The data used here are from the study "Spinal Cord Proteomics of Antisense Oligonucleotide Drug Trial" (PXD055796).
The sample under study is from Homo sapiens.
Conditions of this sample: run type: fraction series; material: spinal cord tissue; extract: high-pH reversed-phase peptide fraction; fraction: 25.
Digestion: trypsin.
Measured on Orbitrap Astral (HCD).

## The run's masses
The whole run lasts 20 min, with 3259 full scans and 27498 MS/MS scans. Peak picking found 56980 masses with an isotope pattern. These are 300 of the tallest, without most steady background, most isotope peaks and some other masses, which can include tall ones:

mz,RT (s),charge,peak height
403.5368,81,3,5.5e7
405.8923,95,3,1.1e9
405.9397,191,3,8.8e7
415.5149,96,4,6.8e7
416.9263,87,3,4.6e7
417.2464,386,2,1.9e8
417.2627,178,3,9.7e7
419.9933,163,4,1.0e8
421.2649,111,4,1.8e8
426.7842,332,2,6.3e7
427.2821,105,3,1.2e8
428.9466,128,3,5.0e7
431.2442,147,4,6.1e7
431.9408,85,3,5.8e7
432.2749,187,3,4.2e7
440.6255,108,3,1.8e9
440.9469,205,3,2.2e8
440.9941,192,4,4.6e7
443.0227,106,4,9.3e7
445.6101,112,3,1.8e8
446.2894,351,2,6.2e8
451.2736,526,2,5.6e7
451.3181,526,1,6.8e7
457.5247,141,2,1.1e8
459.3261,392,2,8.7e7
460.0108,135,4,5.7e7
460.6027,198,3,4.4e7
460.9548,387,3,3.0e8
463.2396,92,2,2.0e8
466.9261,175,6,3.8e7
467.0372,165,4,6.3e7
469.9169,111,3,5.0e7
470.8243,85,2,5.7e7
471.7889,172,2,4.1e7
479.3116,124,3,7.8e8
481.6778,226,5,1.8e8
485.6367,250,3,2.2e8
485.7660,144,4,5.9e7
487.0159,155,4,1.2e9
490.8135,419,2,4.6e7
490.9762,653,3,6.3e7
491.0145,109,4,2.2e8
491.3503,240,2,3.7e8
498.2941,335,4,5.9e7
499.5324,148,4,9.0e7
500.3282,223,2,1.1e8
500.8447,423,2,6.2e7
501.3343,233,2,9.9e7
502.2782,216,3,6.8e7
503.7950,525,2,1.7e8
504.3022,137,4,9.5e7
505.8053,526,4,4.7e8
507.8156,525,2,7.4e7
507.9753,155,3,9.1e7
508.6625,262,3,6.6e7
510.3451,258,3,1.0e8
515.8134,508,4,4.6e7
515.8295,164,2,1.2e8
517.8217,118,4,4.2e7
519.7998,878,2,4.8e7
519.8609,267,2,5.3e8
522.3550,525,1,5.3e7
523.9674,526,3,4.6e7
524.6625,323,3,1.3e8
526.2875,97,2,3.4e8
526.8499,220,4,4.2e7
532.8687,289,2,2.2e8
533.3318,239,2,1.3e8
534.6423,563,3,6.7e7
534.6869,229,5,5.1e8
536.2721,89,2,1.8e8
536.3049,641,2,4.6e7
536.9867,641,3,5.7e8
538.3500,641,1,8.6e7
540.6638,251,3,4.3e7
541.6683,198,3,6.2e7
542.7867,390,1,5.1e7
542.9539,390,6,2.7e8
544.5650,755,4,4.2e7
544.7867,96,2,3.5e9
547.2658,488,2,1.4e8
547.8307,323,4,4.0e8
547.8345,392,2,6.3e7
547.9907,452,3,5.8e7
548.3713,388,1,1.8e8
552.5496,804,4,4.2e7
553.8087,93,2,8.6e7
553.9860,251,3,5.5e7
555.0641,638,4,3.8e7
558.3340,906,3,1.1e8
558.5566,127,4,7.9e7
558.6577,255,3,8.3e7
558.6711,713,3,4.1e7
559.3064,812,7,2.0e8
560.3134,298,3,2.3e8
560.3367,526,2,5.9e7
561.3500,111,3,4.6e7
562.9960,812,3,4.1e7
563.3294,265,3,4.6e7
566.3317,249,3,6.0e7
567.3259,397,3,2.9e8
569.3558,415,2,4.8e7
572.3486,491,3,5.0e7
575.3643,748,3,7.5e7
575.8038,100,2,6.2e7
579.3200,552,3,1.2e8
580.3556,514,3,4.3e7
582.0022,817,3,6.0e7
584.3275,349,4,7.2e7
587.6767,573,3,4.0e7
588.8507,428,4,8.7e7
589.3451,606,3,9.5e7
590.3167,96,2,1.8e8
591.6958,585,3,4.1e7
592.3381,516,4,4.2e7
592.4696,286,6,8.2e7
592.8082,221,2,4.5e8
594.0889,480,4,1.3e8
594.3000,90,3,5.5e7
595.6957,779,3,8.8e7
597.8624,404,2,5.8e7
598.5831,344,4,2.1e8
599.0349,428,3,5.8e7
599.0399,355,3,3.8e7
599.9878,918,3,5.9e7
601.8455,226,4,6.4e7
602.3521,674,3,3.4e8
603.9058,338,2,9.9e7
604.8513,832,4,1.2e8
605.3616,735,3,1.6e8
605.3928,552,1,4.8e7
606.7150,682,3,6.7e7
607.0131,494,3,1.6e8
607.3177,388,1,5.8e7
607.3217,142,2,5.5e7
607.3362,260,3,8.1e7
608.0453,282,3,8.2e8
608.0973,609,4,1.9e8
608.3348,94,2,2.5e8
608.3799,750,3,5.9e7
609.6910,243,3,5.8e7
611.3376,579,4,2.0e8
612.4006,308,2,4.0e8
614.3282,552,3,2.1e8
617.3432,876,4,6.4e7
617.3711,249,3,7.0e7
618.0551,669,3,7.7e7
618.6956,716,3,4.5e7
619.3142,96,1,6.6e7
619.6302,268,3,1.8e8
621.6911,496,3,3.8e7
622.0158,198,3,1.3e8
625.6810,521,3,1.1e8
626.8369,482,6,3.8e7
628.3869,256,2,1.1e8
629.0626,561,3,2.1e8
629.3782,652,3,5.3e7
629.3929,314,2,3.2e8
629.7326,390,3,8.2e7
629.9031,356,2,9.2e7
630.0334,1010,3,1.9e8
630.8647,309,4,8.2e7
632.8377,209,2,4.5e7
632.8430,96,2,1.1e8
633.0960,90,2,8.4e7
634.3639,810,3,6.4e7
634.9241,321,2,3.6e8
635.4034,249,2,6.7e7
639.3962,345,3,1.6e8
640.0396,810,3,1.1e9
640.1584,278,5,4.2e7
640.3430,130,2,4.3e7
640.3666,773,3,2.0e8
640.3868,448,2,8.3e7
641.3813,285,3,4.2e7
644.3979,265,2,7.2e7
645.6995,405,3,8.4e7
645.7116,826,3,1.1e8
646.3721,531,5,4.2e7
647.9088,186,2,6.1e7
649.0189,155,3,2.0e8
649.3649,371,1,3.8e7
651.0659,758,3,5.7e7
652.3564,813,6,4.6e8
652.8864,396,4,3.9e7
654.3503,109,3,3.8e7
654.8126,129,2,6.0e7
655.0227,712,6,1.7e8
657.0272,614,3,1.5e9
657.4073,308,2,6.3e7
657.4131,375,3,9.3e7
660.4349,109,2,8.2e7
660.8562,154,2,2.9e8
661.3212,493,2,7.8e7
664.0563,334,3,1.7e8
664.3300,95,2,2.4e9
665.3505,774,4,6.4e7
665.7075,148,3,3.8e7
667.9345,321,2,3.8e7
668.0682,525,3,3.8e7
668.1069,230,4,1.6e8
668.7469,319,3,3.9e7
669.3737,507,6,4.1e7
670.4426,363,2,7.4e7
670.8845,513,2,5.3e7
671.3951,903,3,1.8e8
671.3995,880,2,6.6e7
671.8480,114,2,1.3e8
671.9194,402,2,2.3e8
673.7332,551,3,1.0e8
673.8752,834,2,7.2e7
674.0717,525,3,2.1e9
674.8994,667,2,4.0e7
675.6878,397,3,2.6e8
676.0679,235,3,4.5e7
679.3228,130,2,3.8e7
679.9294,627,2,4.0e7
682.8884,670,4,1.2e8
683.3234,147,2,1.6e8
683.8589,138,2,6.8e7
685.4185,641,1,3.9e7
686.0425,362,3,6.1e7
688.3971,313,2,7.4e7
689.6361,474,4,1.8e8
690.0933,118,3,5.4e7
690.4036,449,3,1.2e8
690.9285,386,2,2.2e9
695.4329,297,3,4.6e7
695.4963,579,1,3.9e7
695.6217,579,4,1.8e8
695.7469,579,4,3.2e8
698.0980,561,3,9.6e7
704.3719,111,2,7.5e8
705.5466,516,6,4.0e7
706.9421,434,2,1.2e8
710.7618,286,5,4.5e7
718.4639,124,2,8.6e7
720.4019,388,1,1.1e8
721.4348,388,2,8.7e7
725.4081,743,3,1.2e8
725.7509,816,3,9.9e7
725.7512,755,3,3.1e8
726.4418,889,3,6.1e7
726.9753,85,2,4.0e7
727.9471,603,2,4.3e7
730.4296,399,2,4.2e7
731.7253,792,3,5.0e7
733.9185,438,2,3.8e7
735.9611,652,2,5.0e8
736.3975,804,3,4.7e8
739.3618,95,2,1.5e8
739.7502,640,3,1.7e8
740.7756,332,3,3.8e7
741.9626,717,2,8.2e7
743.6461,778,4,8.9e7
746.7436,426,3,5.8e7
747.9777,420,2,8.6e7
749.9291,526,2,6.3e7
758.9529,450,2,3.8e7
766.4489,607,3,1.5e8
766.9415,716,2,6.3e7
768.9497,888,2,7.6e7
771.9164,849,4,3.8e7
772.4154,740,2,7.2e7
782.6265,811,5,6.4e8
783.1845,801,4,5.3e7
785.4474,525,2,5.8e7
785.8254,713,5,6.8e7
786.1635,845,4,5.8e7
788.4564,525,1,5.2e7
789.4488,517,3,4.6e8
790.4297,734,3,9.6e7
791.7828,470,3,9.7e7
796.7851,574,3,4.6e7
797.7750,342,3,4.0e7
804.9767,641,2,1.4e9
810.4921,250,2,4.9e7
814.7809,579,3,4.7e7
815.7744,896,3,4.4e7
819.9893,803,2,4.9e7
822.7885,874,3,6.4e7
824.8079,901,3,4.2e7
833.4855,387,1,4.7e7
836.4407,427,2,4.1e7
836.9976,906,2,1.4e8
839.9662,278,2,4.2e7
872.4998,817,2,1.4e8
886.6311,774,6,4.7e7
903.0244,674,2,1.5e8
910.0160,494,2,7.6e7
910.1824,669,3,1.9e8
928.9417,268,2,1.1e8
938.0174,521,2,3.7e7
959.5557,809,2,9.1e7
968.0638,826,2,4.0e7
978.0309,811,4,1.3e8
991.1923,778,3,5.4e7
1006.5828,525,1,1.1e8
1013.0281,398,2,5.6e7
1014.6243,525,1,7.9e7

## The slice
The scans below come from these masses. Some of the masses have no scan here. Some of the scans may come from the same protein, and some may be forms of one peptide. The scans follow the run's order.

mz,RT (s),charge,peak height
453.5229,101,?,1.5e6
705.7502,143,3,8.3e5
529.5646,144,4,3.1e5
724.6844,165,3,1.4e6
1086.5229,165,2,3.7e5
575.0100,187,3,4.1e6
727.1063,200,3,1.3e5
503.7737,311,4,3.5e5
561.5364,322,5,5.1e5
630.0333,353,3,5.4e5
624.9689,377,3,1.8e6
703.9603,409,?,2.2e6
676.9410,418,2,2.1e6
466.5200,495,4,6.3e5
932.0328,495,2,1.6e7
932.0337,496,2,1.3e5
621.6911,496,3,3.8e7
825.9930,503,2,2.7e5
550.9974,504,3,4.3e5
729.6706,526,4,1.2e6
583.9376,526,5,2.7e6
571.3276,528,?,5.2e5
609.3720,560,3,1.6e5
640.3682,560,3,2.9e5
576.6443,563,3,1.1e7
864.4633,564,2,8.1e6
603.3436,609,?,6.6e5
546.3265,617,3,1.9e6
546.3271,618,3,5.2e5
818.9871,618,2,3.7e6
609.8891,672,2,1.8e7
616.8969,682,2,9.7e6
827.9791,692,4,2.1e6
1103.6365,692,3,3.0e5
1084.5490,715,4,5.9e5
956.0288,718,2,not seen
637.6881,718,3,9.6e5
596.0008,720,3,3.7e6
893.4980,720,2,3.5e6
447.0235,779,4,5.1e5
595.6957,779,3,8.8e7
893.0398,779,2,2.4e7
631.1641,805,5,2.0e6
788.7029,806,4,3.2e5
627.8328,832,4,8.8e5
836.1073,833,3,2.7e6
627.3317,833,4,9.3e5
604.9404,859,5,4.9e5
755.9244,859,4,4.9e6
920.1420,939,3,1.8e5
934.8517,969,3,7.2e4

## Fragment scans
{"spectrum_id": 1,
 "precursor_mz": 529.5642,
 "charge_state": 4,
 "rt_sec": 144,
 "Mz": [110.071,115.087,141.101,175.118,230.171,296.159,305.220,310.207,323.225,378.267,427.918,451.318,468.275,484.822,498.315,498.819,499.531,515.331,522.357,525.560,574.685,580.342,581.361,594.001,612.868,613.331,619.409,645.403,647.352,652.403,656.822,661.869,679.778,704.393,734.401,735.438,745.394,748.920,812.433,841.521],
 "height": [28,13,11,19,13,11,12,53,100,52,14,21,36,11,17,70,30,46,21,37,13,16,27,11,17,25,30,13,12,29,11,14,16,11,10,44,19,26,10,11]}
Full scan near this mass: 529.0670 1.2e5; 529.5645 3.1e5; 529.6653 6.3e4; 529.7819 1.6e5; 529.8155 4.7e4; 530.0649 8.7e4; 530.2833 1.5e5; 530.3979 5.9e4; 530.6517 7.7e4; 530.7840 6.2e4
Likeliest peptide: [TMTpro]-ATSK[TMTpro]PMGGSAPAK[TMTpro], 0.90
Annotated peaks: y1 451.318; y2 522.357; y3 619.409; y3 2+ 310.207; b4 2+ 498.819; b6 2+ 612.868; b10 2+ 748.920; b9-H2O 2+ 704.393

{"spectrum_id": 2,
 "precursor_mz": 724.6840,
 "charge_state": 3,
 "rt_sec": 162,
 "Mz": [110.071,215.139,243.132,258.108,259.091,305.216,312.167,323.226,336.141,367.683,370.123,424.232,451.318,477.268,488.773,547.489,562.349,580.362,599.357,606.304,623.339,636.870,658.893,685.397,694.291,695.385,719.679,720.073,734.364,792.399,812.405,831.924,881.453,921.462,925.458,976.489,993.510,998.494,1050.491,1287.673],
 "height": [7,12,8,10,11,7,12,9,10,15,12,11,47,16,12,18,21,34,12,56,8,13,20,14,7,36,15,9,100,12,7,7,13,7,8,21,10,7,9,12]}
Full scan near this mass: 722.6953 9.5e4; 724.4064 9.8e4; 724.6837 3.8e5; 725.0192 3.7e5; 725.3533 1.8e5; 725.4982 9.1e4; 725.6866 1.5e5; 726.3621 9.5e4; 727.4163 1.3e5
Likeliest peptide: [TMTpro]-DGEQIEQEEDDEK[TMTpro], 0.99
Annotated peaks: y1 451.318; y2 580.362; y3 695.385; b3 606.304; b4 734.364; b6 976.489; y2-H2O 562.349; y4-H2O 792.399; y6-H2O 1050.491; int IE-CO 215.139; int IE 243.132; int EQ 258.108; int EE 259.091; whole tag 305.216

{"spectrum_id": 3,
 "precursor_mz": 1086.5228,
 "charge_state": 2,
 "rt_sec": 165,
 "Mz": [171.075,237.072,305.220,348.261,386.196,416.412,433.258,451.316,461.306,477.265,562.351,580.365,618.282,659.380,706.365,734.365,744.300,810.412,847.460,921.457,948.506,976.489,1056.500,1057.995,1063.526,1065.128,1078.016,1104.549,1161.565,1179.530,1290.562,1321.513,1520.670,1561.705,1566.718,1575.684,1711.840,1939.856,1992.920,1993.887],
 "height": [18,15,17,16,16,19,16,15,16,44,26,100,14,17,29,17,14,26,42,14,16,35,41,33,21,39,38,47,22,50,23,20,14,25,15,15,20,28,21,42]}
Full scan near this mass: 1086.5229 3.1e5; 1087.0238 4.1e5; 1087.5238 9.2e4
Same neutral mass as scan 2, in a different charge state and at about the same time. Recurring here: that scan's b4, b6, y1 and y2.
Likeliest peptide: [TMTpro]-DGEQIEQEEDDEK[TMTpro], 0.99
Annotated peaks: y1 451.316; y2 580.365; y4 810.412; y10 1566.718; b2 477.265; b4 734.365; b5 847.460; b6 976.489; b7 1104.549; y2-H2O 562.351; y5-H2O 921.457; y7-NH3 1179.530; b11-NH3 1575.684; a4 706.365; parent-NH3 2+ 1078.016

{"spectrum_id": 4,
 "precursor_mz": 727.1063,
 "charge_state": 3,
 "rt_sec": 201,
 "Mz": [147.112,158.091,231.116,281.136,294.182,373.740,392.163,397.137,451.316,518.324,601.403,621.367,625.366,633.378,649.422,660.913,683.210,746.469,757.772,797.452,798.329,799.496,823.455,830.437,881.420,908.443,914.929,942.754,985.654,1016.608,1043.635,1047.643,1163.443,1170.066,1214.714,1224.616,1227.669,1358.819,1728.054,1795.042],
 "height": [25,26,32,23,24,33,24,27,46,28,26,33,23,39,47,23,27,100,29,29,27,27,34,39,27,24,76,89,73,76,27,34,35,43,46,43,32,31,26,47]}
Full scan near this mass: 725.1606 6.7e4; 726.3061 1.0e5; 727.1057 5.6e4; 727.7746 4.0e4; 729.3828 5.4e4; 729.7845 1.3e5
Likeliest peptide: [TMTpro]-VNM[Oxidation]PAK[TMTpro]PAPPTK[TMTpro], 0.90
Annotated peaks: y1 451.316; y3 649.422; y4 746.469; y4 2+ 373.740; b2 518.324; b6 2+ 633.378; y5-H2O 799.496

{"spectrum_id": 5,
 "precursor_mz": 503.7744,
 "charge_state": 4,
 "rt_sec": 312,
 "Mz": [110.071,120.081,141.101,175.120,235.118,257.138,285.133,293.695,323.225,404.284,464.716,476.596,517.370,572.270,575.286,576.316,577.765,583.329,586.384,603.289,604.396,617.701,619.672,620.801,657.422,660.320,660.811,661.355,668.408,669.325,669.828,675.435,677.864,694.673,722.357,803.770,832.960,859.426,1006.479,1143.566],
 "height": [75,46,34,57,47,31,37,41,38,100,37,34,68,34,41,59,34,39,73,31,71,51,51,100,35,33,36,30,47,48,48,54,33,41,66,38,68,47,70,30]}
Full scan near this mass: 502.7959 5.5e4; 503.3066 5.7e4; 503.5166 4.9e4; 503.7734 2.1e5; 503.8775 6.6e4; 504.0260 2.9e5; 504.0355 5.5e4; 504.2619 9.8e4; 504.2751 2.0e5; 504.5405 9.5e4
Likeliest peptide: [TMTpro]-VLSAPPHFHFGQTNR, 0.99
Annotated peaks: y1 175.120; y5 575.286; y6 722.357; y7 859.426; y8 1006.479; y9 1143.566; y9 2+ 572.270; y10 2+ 620.801; y11 2+ 669.325; b1 404.284; b2 517.370; b3 604.396; b4 675.435; y11-H2O 2+ 660.320; y11-NH3 2+ 660.811; b3-H2O 586.384; b4-H2O 657.422; int PH 235.118; int HF-CO 257.138; int HF 285.133; Imm-H 110.071; Imm-F 120.081; y11 2+ iso1 669.828

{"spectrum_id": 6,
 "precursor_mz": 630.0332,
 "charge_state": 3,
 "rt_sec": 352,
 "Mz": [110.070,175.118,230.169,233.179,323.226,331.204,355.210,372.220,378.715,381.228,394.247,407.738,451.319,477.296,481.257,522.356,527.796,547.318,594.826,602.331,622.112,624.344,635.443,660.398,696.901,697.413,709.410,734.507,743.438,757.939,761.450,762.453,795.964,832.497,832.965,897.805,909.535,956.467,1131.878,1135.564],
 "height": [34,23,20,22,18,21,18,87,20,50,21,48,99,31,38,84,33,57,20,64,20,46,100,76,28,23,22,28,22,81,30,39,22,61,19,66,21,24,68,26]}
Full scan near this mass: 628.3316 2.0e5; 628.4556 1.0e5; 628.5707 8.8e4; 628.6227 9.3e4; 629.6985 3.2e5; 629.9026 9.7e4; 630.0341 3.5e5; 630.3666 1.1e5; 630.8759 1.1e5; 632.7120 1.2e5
Likeliest peptide: [TMTpro]-NQLTAM[Oxidation]SSVLAK[TMTpro] isolated at M+1, 0.99
Annotated peaks: y1 451.319; y2 522.356; y3 635.443; y4 734.507; b2 547.318; b3 660.398; b4 761.450; b5 832.497; b4-H2O 743.438; b8-H2O 1135.564; b4 iso1 762.453

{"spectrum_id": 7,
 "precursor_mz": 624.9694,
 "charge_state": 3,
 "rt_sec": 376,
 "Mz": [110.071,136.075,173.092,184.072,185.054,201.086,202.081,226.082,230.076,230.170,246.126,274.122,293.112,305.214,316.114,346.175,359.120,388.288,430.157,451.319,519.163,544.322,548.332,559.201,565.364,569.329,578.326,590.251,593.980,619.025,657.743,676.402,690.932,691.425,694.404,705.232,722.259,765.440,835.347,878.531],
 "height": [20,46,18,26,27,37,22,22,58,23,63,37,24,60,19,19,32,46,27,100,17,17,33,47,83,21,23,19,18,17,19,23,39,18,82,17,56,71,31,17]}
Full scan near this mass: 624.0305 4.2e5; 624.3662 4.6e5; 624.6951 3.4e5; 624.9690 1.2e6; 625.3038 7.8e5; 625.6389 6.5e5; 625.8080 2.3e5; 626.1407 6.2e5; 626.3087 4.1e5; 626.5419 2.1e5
Likeliest peptide: NDEAEYIC[Carbamidomethyl]IAENK[TMTpro], 0.99
Annotated peaks: y1 451.319; y2 565.364; y3 694.404; y4 765.440; y5 878.531; b2 230.076; b3 359.120; b4 430.157; b5 559.201; b6 722.259; b7 835.347; y2-NH3 548.332; y3-H2O 676.402; b6-NH3 705.232; a2 202.081; int EA-CO 173.092; int EA 201.086; int IC[Carbamidomethyl]-CO 246.126; int IC[Carbamidomethyl] 274.122; int EY 293.112; int DEA 316.114; Imm-Y 136.075; whole tag 305.214

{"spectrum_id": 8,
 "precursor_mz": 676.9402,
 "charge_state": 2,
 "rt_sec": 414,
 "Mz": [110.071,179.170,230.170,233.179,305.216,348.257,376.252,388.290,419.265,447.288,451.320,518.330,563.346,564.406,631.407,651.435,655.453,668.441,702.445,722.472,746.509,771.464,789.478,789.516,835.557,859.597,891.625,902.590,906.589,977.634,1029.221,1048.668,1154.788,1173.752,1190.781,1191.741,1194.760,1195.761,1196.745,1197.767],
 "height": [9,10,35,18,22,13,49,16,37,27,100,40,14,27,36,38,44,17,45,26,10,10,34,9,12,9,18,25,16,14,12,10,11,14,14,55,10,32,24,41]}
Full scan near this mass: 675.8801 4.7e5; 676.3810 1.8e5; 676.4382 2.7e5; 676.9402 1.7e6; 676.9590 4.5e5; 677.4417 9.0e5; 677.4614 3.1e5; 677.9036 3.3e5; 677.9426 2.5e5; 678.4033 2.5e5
Likeliest peptide: [TMTpro]-AAALASLK[TMTpro], 0.99
Annotated peaks: y1 451.320; y2 564.406; y3 651.435; y4 722.472; y5 835.557; y6 906.589; y7 977.634; b1 376.252; b2 447.288; b3 518.330; b4 631.407; b5 702.445; b6 789.478; b6-H2O 771.464; a1 348.257; whole tag 305.216

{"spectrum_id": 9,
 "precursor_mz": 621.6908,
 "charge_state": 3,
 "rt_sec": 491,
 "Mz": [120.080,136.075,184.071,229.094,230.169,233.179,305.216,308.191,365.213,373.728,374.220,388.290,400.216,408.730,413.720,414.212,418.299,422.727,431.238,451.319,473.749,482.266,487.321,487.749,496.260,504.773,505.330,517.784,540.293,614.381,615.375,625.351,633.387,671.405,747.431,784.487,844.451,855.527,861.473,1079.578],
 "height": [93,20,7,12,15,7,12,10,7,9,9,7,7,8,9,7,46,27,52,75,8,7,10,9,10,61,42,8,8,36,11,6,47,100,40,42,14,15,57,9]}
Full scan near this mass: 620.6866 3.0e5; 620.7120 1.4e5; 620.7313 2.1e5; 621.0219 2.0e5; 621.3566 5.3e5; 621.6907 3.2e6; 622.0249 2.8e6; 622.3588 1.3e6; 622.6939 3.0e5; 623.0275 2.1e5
Likeliest peptide: [TMTpro]-LSQNNFALGYK[TMTpro], 0.99
Annotated peaks: y1 451.319; y2 614.381; y3 671.405; y4 784.487; y5 855.527; b1 418.299; b2 505.330; b3 633.387; b4 747.431; b5 861.473; b7 1079.578; b2-H2O 487.321; b3-H2O 615.375; b5-NH3 844.451; int NN 229.094; Imm-F 120.080; Imm-Y 136.075; whole tag 305.216

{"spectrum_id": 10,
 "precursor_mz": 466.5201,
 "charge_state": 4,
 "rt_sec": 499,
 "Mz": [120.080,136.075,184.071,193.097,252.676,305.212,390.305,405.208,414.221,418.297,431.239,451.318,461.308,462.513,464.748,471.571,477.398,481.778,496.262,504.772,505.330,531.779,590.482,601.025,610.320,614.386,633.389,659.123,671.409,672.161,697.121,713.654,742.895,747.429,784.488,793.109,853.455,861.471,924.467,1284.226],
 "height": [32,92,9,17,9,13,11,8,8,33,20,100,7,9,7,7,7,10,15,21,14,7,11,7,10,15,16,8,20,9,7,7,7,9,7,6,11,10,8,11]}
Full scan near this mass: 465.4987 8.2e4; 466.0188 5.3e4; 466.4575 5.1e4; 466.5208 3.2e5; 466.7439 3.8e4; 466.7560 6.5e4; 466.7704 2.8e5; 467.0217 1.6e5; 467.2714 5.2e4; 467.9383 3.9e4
The same neutral mass as scan 9, in a different charge state and at about the same time. Recurring here: that scan's b2, b3, b4, b5, y1, y2, y3 and y4.
Likeliest peptide: [TMTpro]-LSQNNFALGYK[TMTpro], 0.99
Annotated peaks: y1 451.318; y2 614.386; y3 671.409; y4 784.488; b1 418.297; b2 505.330; b3 633.389; b4 747.429; b5 861.471; a1 390.305; Imm-F 120.080; Imm-Y 136.075; whole tag 305.212

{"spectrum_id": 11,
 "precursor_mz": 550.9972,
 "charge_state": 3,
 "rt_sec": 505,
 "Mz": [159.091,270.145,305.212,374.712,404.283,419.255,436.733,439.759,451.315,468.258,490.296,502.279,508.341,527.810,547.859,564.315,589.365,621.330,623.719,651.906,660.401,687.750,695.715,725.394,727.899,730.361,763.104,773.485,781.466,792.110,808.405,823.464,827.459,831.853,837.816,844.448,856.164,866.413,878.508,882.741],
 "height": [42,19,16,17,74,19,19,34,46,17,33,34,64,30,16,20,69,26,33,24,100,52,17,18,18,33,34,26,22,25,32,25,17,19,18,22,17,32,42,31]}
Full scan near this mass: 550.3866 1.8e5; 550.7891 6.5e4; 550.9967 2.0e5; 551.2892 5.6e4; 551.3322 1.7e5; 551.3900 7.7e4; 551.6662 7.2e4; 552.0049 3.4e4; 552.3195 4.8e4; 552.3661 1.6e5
Likeliest peptide: [TMTpro]-GGAVAIPSWGK[TMTpro], 0.99
Annotated peaks: y1 451.315; y2 508.341; y4 781.466; y5 878.508; y5 2+ 439.759; b2 419.255; b3 490.296; b4 589.365; b5 660.401; b6 773.485; Imm-W 159.091; whole tag 305.212

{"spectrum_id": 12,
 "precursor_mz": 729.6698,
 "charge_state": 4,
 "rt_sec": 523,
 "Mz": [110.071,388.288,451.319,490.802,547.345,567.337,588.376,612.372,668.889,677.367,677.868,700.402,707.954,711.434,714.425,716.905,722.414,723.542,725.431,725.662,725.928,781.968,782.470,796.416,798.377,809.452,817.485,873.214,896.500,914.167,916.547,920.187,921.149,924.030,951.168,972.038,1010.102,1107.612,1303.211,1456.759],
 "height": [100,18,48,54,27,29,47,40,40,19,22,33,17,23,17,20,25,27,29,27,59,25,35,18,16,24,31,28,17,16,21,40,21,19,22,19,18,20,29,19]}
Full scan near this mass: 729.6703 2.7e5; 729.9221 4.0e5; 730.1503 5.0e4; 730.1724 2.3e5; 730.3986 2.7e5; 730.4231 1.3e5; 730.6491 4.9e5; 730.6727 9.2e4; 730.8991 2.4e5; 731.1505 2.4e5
Likeliest peptide: [TMTpro]-K[TMTpro]QDIENILHWNVTQHK[TMTpro], 0.99
Annotated peaks: y1 451.319; y2 588.376; y4 817.485; y5 916.547; y8 2+ 677.367; b3 2+ 490.802; b4 2+ 547.345; b6 2+ 668.889; b7 2+ 725.431; b8 2+ 781.968; b9 3+ 567.337; b12 3+ 700.402; b7-NH3 2+ 716.905; Imm-H 110.071; y8 2+ iso1 677.868; b8 2+ iso1 782.470

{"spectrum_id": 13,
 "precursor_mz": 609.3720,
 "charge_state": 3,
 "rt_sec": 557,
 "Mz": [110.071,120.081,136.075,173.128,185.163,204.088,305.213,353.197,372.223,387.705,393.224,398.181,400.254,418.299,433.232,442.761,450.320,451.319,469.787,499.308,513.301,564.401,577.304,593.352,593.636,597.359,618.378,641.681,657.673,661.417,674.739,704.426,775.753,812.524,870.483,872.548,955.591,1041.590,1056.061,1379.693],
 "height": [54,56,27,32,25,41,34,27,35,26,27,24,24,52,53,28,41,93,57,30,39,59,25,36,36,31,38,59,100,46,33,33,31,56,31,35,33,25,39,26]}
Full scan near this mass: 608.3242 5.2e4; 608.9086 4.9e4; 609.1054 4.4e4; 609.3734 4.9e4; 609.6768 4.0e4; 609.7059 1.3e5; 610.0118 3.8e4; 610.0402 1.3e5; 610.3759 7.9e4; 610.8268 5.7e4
Likeliest peptide: no peptide assigned

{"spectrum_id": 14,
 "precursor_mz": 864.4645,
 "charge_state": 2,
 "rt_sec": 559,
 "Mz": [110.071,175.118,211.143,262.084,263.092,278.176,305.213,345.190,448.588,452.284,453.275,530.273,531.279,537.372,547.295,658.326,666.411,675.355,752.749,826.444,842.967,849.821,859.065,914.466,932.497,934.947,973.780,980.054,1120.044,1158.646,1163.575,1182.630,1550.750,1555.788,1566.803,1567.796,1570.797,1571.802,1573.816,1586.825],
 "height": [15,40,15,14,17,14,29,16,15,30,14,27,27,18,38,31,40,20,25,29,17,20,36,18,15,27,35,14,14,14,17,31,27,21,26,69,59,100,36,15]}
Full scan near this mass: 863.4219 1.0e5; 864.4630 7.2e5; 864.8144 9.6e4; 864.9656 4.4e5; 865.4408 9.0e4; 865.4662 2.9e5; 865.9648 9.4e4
Likeliest peptide: [TMTpro]-FLTC[Carbamidomethyl]INQPQFR, 0.99
Annotated peaks: y1 175.118; y4 547.295; y5 675.355; y9 1163.575; b1 452.284; b3 666.411; b4 826.444; y4-NH3 530.273; y5-NH3 658.326; a2 537.372; whole tag 305.213

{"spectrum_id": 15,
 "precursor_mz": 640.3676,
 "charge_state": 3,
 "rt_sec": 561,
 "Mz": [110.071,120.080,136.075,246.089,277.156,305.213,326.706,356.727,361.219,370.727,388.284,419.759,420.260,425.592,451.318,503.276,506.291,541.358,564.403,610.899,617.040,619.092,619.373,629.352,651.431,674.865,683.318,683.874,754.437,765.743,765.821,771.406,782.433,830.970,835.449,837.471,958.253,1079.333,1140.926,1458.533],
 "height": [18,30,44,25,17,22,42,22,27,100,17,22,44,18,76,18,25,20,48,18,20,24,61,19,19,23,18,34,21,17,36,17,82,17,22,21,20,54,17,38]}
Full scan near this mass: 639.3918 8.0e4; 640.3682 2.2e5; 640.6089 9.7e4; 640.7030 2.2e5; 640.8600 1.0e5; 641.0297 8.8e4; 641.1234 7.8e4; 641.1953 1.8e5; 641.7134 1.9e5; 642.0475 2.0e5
Likeliest peptide: [TMTpro]-NSLYLQMNSLK[TMTpro], 0.99
Annotated peaks: y1 451.318; y2 564.403; y3 651.431; b2 506.291; b3 619.373; b4 782.433; a4 754.437; Imm-Y 136.075; whole tag 305.213

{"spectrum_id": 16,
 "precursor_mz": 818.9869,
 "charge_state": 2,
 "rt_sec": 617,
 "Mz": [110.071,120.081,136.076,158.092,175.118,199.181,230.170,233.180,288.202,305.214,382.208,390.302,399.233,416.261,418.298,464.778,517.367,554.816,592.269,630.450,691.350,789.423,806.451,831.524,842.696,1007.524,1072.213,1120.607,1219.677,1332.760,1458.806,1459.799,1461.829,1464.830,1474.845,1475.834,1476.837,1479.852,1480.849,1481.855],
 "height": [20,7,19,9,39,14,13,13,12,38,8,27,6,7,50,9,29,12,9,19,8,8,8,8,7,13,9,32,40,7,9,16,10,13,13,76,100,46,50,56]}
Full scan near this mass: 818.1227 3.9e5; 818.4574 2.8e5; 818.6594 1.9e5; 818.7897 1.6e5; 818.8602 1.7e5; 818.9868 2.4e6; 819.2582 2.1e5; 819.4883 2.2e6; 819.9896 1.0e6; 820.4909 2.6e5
Likeliest peptide: [TMTpro]-IVLSNNYLQIR, 0.99
Annotated peaks: y1 175.118; y2 288.202; y3 416.261; y6 806.451; y8 1007.524; y9 1120.607; y10 1219.677; b1 418.298; b2 517.367; b3 630.450; b5 831.524; y1-NH3 158.092; y3-NH3 399.233; y6-NH3 789.423; a1 390.302; Imm-Y 136.076; whole tag 305.214

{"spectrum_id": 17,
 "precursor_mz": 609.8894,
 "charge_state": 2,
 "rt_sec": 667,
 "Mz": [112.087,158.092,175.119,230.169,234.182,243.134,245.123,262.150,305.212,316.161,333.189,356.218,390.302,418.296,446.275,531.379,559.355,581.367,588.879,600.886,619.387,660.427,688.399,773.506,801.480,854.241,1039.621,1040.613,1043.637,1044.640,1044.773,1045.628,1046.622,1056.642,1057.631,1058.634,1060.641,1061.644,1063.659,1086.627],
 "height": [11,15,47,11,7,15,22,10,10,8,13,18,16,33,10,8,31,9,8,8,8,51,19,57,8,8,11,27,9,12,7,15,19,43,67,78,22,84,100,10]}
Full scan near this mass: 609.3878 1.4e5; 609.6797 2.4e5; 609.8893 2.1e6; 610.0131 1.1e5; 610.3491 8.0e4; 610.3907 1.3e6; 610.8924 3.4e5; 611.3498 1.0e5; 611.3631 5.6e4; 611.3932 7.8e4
Likeliest peptide: [TMTpro]-LIEILASR, 0.98
Annotated peaks: y1 175.119; y2 262.150; y3 333.189; y4 446.275; y5 559.355; y6 688.399; y7 801.480; b1 418.296; b2 531.379; b3 660.427; b4 773.506; y1-NH3 158.092; y2-NH3 245.123; y3-NH3 316.161; a1 390.302; parent-H2O 2+ 600.886; int IEI 356.218; Imm-R-NH3 112.087; whole tag 305.212

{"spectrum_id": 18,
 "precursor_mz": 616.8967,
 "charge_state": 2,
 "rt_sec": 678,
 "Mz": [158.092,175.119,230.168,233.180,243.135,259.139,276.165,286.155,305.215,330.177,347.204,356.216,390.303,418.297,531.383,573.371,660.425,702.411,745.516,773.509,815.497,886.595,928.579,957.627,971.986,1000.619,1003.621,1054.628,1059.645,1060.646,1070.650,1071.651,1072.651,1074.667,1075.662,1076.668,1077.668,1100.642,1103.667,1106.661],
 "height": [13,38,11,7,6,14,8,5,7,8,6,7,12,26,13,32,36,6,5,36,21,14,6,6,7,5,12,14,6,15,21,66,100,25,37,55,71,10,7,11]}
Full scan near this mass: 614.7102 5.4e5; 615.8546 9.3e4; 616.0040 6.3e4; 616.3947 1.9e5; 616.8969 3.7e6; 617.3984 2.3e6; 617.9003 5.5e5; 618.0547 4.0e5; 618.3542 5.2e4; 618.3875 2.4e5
Likeliest peptide: [TMTpro]-LIEILATR, 0.99
Annotated peaks: y1 175.119; y2 276.165; y3 347.204; y5 573.371; y6 702.411; y7 815.497; b1 418.297; b2 531.383; b3 660.425; b4 773.509; b5 886.595; b6 957.627; y1-NH3 158.092; y2-NH3 259.139; y3-NH3 330.177; a1 390.303; a4 745.516; int IEI 356.216; whole tag 305.215

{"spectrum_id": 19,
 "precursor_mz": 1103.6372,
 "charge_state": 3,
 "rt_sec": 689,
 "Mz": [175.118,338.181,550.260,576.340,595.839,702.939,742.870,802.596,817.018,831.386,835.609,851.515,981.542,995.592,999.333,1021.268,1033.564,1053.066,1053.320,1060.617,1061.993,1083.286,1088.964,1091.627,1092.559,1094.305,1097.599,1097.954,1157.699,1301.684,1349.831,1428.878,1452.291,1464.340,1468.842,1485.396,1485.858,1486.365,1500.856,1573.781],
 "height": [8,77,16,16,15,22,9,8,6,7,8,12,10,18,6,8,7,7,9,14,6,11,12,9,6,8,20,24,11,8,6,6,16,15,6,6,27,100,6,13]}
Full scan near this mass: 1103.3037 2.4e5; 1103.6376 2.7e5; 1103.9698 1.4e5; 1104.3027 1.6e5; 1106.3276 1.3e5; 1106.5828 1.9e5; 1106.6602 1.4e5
Likeliest peptide: [TMTpro]-RDK[TMTpro]PVTVVQSIGTEVIGTLRPDYR isolated at M+1, 0.90
Annotated peaks: y1 175.118; y2 338.181; y4 550.260; b2 576.340; b7 2+ 702.939; b13 2+ 995.592; b22 2+ 1485.858; y11-NH3 1301.684; b10-NH3 2+ 851.515; b22 2+ iso1 1486.365

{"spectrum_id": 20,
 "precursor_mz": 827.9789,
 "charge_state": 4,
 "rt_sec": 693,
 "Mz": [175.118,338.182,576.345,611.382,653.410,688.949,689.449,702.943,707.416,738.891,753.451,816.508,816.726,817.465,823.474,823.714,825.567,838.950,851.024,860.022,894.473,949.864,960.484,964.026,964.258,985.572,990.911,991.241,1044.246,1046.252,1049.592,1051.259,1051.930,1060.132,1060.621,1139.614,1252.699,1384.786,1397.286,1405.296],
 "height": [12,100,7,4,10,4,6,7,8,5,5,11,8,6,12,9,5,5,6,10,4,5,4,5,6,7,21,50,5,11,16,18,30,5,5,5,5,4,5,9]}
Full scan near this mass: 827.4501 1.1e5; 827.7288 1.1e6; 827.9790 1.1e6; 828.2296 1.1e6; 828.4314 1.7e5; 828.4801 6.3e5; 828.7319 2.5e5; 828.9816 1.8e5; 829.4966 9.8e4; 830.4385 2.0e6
Likeliest peptide: [TMTpro]-RDK[TMTpro]PVTVVQSIGTEVIGTLRPDYR isolated at M+1, 0.90
Annotated peaks: y1 175.118; y2 338.182; y13 2+ 738.891; y15 2+ 838.950; y23 3+ 949.864; b2 576.345; b6 2+ 653.410; b7 2+ 702.943; b9 2+ 816.508; b10 2+ 860.022; b11 3+ 611.382; b14 2+ 1060.132; b22 3+ 990.911; y8-NH3 960.484; y16-NH3 2+ 894.473; b10-H2O 2+ 851.024; parent-NH3 4+ 823.474; b22 3+ iso1 991.241

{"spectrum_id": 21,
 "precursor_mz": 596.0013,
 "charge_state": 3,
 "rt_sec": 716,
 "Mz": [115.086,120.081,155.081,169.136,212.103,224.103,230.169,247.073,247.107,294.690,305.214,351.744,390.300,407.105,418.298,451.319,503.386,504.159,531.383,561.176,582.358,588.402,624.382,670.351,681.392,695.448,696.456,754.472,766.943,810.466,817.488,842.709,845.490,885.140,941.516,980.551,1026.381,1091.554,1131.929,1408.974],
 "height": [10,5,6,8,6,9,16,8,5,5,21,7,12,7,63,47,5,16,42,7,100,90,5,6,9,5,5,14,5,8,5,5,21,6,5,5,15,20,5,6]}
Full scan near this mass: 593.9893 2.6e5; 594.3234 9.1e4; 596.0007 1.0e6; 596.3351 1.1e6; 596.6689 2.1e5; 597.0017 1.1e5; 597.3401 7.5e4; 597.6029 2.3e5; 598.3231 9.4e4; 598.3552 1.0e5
Likeliest peptide: [TMTpro]-LLGPC[Carbamidomethyl]MDIMK[TMTpro], 0.99
Annotated peaks: y1 451.319; y2 582.358; y3 695.448; y4 810.466; y5 941.516; b1 418.298; b2 531.383; b3 588.402; b5 845.490; b7 1091.554; a1 390.300; a2 503.386; a5 817.488; int GP 155.081; int MD 247.073; int C[Carbamidomethyl]MD 407.105; int PC[Carbamidomethyl]MD 504.159; whole tag 305.214

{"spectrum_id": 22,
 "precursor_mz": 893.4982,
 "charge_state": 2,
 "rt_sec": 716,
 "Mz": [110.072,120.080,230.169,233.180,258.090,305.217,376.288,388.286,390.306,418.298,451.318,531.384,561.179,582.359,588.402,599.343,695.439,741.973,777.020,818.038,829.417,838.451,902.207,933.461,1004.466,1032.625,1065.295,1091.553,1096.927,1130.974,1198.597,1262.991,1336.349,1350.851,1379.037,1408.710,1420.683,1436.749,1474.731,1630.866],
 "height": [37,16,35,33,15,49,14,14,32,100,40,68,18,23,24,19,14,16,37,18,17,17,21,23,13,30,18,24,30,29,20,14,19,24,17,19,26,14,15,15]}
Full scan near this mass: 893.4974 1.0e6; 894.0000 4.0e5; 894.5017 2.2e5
The same neutral mass as scan 21, in a different charge state and at about the same time. Recurring here: that scan's b1, b2, b3, b7, y1, y2 and y3.
Likeliest peptide: [TMTpro]-LLGPC[Carbamidomethyl]MDIMK[TMTpro], 0.99
Annotated peaks: y1 451.318; y2 582.359; y3 695.439; y7 1198.597; b1 418.298; b2 531.384; b3 588.402; b7 1091.553; a1 390.306

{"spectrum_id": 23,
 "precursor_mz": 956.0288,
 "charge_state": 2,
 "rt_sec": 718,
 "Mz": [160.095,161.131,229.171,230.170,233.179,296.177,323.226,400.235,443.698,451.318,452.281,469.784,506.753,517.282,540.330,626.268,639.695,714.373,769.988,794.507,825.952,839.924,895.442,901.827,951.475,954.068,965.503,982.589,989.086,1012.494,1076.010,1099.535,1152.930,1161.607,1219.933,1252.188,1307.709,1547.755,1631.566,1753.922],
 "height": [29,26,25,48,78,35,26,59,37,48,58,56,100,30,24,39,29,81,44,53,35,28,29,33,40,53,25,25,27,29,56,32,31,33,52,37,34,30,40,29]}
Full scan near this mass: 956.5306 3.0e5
Likeliest peptide: [TMTpro]-FFDTNTSVLMK[TMTpro], 0.99
Annotated peaks: y1 451.318; y4 794.507; y6 982.589; b1 452.281; b3 714.373; b6-H2O 1012.494; b7-H2O 1099.535

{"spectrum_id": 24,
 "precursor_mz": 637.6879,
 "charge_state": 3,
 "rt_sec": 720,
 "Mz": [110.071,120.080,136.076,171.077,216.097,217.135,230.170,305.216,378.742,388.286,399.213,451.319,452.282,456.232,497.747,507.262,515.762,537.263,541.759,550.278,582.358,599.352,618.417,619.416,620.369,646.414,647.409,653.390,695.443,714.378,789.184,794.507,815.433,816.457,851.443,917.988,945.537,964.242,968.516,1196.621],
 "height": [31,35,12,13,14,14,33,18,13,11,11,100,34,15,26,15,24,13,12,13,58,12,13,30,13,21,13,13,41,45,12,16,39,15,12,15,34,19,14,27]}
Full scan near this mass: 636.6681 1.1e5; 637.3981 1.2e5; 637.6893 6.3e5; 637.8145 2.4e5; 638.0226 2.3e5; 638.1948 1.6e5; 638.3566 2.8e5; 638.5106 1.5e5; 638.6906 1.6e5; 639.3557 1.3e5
The same neutral mass as scan 23, at another charge and at about the same time. Recurring here: scan 23's b1, b3, y1 and y4.
Likeliest peptide: [TMTpro]-FFDTNTSVLMK[TMTpro], 0.99
Annotated peaks: y1 451.319; y2 582.358; y3 695.443; y4 794.507; b1 452.282; b2 599.352; b3 714.378; b4 815.433; int TN 216.097; Imm-F 120.080; whole tag 305.216

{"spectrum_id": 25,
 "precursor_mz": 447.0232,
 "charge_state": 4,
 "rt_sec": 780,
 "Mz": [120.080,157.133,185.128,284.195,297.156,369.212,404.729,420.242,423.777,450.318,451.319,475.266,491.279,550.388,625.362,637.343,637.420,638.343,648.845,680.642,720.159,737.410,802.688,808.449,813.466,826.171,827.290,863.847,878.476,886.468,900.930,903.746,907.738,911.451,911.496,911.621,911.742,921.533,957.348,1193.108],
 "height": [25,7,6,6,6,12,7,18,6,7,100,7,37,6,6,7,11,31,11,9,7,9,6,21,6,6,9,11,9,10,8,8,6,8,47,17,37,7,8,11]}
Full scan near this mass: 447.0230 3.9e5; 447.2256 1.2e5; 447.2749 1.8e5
Likeliest peptide: [TMTpro]-DAFVAIVQSVK[TMTpro], 0.99
Annotated peaks: y1 451.319; y2 550.388; y3 637.420; b1 420.242; b2 491.279; b3 638.343; b4 737.410; b5 808.449; b6 921.533; y5-H2O 2+ 423.777; int AI-CO 157.133; int AI 185.128; int VAI 284.195; Imm-F 120.080

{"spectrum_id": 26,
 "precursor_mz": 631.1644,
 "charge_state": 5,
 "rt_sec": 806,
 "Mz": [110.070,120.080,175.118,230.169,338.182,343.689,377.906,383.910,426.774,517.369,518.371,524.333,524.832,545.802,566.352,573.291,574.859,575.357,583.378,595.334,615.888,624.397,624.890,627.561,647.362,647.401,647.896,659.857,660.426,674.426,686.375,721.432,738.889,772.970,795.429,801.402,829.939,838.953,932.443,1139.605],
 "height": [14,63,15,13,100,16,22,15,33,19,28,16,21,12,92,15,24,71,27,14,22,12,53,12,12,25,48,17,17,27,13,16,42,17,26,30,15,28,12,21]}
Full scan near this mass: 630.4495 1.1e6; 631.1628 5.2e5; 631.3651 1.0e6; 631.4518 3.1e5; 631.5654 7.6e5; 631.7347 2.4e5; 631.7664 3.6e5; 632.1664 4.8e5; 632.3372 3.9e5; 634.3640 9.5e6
Likeliest peptide: [TMTpro]-DK[TMTpro]PVTVVQSIGTEVIGTLRPDYR, 0.99
Annotated peaks: y1 175.118; y2 338.182; y9 2+ 545.802; y10 2+ 595.334; y11 2+ 659.857; y13 2+ 738.889; y14 2+ 795.429; y15 2+ 838.953; b2 2+ 426.774; b4 2+ 524.832; b5 2+ 575.357; b6 2+ 624.890; b7 2+ 674.426; y15-H2O 2+ 829.939; b5-H2O 2+ 566.352; b6-H2O 2+ 615.888; b9-H2O 2+ 772.970; parent-H2O 5+ 627.561

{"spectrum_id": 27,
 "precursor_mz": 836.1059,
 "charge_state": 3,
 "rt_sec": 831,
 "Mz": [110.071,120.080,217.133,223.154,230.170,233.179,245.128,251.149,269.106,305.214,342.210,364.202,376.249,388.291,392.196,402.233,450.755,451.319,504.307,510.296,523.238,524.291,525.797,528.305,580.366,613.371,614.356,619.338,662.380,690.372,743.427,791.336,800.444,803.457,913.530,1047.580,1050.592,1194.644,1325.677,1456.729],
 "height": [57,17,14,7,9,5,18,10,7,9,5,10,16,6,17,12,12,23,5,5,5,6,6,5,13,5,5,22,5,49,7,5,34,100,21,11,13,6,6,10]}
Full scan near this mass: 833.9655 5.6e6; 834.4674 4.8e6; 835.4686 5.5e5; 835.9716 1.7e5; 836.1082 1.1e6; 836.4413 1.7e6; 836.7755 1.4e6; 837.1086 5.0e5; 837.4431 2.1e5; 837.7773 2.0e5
Likeliest peptide: [TMTpro]-AQDALPFFMMHLGYEK[TMTpro], 0.99
Annotated peaks: y1 451.319; y2 580.366; y3 743.427; y4 800.444; y5 913.530; y6 1050.592; y6 2+ 525.797; b1 376.249; b2 504.307; b3 619.338; b4 690.372; b5 803.457; b7 1047.580; b8 1194.644; b9 1325.677; b10 1456.729; a4 662.380; int PF-CO 217.133; int HL-CO 223.154; int PF 245.128; int HL 251.149; int MH 269.106; int PFF 392.196; int PFFM 523.238; int PFFMMH 791.336; Imm-H 110.071; Imm-F 120.080; whole tag 305.214

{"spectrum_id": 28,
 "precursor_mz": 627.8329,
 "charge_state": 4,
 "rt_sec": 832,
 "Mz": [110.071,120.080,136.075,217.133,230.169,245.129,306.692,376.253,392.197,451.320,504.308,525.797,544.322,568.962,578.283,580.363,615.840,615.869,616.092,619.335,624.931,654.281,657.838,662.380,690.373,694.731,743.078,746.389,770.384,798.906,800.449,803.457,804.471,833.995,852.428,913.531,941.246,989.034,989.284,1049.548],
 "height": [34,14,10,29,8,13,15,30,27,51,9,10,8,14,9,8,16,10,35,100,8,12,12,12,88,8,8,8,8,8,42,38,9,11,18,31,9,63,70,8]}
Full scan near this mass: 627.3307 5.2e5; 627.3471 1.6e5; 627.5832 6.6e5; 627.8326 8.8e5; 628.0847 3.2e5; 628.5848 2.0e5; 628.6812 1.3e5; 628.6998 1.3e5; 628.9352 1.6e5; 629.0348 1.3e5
Likeliest peptide: [TMTpro]-AQDALPFFMMHLGYEK[TMTpro] isolated at M+2, 0.99
Annotated peaks: y1 451.320; y2 580.363; y4 800.449; y5 913.531; y6 2+ 525.797; y11 2+ 852.428; b1 376.253; b2 504.308; b3 619.335; b4 690.373; b5 803.457; a4 662.380; int PF-CO 217.133; int PF 245.129; int PFF 392.197; int PFFMM 654.281; Imm-H 110.071; Imm-F 120.080; Imm-Y 136.075

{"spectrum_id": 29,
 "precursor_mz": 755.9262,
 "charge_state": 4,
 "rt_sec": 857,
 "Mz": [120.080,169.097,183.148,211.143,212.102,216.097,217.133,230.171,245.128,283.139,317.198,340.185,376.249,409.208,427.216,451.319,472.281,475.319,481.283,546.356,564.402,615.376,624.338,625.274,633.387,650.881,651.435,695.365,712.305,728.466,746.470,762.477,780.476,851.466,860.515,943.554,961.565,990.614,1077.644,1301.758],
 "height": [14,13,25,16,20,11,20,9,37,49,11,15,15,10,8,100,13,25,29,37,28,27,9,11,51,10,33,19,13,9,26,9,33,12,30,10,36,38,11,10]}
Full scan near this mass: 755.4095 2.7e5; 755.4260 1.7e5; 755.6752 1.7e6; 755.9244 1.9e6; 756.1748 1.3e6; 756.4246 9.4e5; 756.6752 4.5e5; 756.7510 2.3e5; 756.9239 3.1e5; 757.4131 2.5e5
Likeliest peptide: [TMTpro]-AVASLNTPFIPANPNMSPLESIK[TMTpro] isolated at M+1, 0.98
Annotated peaks: y1 451.319; y2 564.402; y3 651.435; y4 780.476; y6 990.614; y7 1077.644; y13 2+ 851.466; b1 376.249; b2 475.319; b3 546.356; b4 633.387; b5 746.470; b6 860.515; b7 961.565; b4-H2O 615.376; b5-H2O 728.466; b7-H2O 943.554; int PA 169.097; int IP-CO 183.148; int IP 211.143; int NP 212.102; int NT 216.097; int PF-CO 217.133; int PF 245.128; int PAN 283.139; int PLE 340.185; int SPLE 427.216; int PANPNM 625.274; Imm-F 120.080

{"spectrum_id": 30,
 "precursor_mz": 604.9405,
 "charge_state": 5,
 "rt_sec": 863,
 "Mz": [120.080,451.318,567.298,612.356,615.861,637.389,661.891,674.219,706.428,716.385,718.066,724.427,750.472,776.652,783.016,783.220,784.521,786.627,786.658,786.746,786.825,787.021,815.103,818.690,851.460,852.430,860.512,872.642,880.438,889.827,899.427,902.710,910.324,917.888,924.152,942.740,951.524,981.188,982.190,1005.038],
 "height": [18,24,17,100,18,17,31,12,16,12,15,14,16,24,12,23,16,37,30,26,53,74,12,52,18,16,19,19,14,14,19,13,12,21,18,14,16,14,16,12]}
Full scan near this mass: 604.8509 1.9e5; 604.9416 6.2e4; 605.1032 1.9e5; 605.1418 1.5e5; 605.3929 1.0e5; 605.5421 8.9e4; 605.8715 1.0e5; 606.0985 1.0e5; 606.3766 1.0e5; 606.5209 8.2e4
Likeliest peptide: [TMTpro]-AVASLNTPFIPANPNMSPLESIK[TMTpro] isolated at M+1, 0.40; alternatively anything else, 0.60
Annotated peaks: y1 451.318; y13 2+ 851.460; b6 860.512; Imm-F 120.080

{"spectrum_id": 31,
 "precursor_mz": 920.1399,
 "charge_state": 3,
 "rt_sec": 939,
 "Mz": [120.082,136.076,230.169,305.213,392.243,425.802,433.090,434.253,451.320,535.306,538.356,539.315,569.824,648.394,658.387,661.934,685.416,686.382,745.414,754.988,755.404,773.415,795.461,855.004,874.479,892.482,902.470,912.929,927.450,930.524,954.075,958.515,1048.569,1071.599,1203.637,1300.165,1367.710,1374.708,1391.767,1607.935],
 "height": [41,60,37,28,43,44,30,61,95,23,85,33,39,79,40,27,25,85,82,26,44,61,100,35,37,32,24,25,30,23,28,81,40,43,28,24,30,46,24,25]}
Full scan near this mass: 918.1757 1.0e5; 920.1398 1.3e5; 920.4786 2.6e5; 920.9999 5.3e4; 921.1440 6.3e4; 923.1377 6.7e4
Likeliest peptide: [TMTpro]-ETLFYIC[Carbamidomethyl]GPPPMTDFFSK[TMTpro], 0.99
Annotated peaks: y1 451.320; y2 538.356; y3 685.416; y6 1048.569; b1 434.253; b2 535.306; b3 648.394; b4 795.461; b5 958.515; b6 1071.599; y11-H2O 2+ 755.404; b9-H2O 1367.710; a5 930.524; Imm-F 120.082; Imm-Y 136.076; whole tag 305.213

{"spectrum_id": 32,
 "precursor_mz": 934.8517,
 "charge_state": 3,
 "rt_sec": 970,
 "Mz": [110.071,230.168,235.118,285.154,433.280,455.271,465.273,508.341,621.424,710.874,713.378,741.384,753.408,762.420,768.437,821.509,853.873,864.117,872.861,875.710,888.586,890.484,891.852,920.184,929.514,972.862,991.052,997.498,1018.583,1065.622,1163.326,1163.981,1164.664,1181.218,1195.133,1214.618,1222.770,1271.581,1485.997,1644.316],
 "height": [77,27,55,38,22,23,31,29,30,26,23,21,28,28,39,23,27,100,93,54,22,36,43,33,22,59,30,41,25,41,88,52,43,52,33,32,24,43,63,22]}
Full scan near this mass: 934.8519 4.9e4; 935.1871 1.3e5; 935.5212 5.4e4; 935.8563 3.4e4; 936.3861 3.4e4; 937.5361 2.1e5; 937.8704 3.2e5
Likeliest peptide: [TMTpro]-YDWLDIWDGIPHVGPLIGK[TMTpro], 0.60; alternatively anything else, 0.40
Annotated peaks: y2 508.341; y3 621.424; y6 888.586; b5 997.498; a3 741.384; Imm-H 110.071

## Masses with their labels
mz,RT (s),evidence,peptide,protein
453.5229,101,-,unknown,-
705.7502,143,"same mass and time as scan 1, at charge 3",[TMTpro]-ATSK[TMTpro]PMGGSAPAK[TMTpro],CKAP5
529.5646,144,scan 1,[TMTpro]-ATSK[TMTpro]PMGGSAPAK[TMTpro],CKAP5
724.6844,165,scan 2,[TMTpro]-DGEQIEQEEDDEK[TMTpro],NCAM1
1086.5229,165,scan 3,[TMTpro]-DGEQIEQEEDDEK[TMTpro],NCAM1
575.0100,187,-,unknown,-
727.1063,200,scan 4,[TMTpro]-VNM[Oxidation]PAK[TMTpro]PAPPTK[TMTpro],CKAP5
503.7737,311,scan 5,[TMTpro]-VLSAPPHFHFGQTNR,EEF1G
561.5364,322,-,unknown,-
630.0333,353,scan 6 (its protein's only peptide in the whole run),[TMTpro]-NQLTAM[Oxidation]SSVLAK[TMTpro] isolated at M+1,EIF3A (rests on one peptide)
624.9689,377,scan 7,NDEAEYIC[Carbamidomethyl]IAENK[TMTpro],NCAM1
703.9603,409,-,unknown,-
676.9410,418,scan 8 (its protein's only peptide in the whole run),[TMTpro]-AAALASLK[TMTpro],SPTLC1 (rests on one peptide)
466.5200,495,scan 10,[TMTpro]-LSQNNFALGYK[TMTpro],VDAC3
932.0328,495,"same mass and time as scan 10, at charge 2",[TMTpro]-LSQNNFALGYK[TMTpro],VDAC3
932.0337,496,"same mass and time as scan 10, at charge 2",[TMTpro]-LSQNNFALGYK[TMTpro],VDAC3
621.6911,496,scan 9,[TMTpro]-LSQNNFALGYK[TMTpro],VDAC3
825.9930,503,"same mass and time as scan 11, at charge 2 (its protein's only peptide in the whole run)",[TMTpro]-GGAVAIPSWGK[TMTpro],LSS (rests on one peptide)
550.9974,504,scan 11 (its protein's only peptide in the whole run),[TMTpro]-GGAVAIPSWGK[TMTpro],LSS (rests on one peptide)
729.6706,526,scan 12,[TMTpro]-K[TMTpro]QDIENILHWNVTQHK[TMTpro],ACO1
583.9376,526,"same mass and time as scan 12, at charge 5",[TMTpro]-K[TMTpro]QDIENILHWNVTQHK[TMTpro],ACO1
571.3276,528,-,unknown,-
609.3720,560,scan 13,unknown,-
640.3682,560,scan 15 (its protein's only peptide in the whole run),[TMTpro]-NSLYLQMNSLK[TMTpro],IGHV3-72 (rests on one peptide)
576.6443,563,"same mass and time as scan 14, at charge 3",[TMTpro]-FLTC[Carbamidomethyl]INQPQFR,EEF1G
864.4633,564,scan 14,[TMTpro]-FLTC[Carbamidomethyl]INQPQFR,EEF1G
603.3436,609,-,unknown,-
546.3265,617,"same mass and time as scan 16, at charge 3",[TMTpro]-IVLSNNYLQIR,NCAM1
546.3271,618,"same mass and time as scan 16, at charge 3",[TMTpro]-IVLSNNYLQIR,NCAM1
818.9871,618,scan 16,[TMTpro]-IVLSNNYLQIR,NCAM1
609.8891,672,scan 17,[TMTpro]-LIEILASR,ANXA6 (or a close relative)
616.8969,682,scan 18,[TMTpro]-LIEILATR,ANXA6
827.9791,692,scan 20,[TMTpro]-RDK[TMTpro]PVTVVQSIGTEVIGTLRPDYR isolated at M+1,HEPACAM
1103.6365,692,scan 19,[TMTpro]-RDK[TMTpro]PVTVVQSIGTEVIGTLRPDYR isolated at M+1,HEPACAM
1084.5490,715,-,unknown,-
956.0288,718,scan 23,[TMTpro]-FFDTNTSVLMK[TMTpro],CKAP5
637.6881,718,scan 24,[TMTpro]-FFDTNTSVLMK[TMTpro],CKAP5
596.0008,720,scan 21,[TMTpro]-LLGPC[Carbamidomethyl]MDIMK[TMTpro],PRKAR2A
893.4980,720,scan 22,[TMTpro]-LLGPC[Carbamidomethyl]MDIMK[TMTpro],PRKAR2A
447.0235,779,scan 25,[TMTpro]-DAFVAIVQSVK[TMTpro],ANXA6
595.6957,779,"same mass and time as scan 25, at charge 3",[TMTpro]-DAFVAIVQSVK[TMTpro],ANXA6
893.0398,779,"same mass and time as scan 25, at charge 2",[TMTpro]-DAFVAIVQSVK[TMTpro],ANXA6
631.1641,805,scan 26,[TMTpro]-DK[TMTpro]PVTVVQSIGTEVIGTLRPDYR,HEPACAM
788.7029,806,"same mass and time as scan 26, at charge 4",[TMTpro]-DK[TMTpro]PVTVVQSIGTEVIGTLRPDYR,HEPACAM
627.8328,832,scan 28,[TMTpro]-AQDALPFFMMHLGYEK[TMTpro] isolated at M+2,CKAP5
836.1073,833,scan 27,[TMTpro]-AQDALPFFMMHLGYEK[TMTpro],CKAP5
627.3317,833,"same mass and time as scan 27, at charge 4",[TMTpro]-AQDALPFFMMHLGYEK[TMTpro],CKAP5
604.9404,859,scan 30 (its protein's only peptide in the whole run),[TMTpro]-AVASLNTPFIPANPNMSPLESIK[TMTpro] isolated at M+1 (only a guess),"EPHX2, if the peptide is right (rests on one peptide)"
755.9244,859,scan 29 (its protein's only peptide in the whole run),[TMTpro]-AVASLNTPFIPANPNMSPLESIK[TMTpro] isolated at M+1,EPHX2 (rests on one peptide)
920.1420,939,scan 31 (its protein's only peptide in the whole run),[TMTpro]-ETLFYIC[Carbamidomethyl]GPPPMTDFFSK[TMTpro],OXNAD1 (rests on one peptide)
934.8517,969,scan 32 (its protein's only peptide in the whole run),[TMTpro]-YDWLDIWDGIPHVGPLIGK[TMTpro] (uncertain),"NRP2, if the peptide is right (rests on one peptide)"

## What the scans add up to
- Scans 1, 4, 23, 24, 27 and 28: 4 peptides of Cytoskeleton-associated protein 5 (CKAP5, Q14008). These scans cover residues 1038-1053, 1078-1102 and 1253-1263 of its 2032 residues.
- Scans 2, 3, 7 and 16: 3 peptides of Neural cell adhesion molecule 1 (NCAM1, P13591). These scans cover residues 167-177, 250-262 and 280-292 of its 858 residues.
- Scans 5 and 14: 2 peptides of Elongation factor 1-gamma (EEF1G, P26641). These scans cover residues 31-45 and 191-201 of its 437 residues.
- Scans 17, 18 and 25: 3 peptides of Annexin A6 (ANXA6, P08133). These scans cover residues 115-122, 458-465 and 588-598 of its 673 residues. 1 of the peptides could also come from a close relative.
- Scans 19, 20 and 26: 2 peptides of Hepatic and glial cell adhesion molecule (HEPACAM, Q14CZ8). These scans cover residues 73-96 of its 416 residues.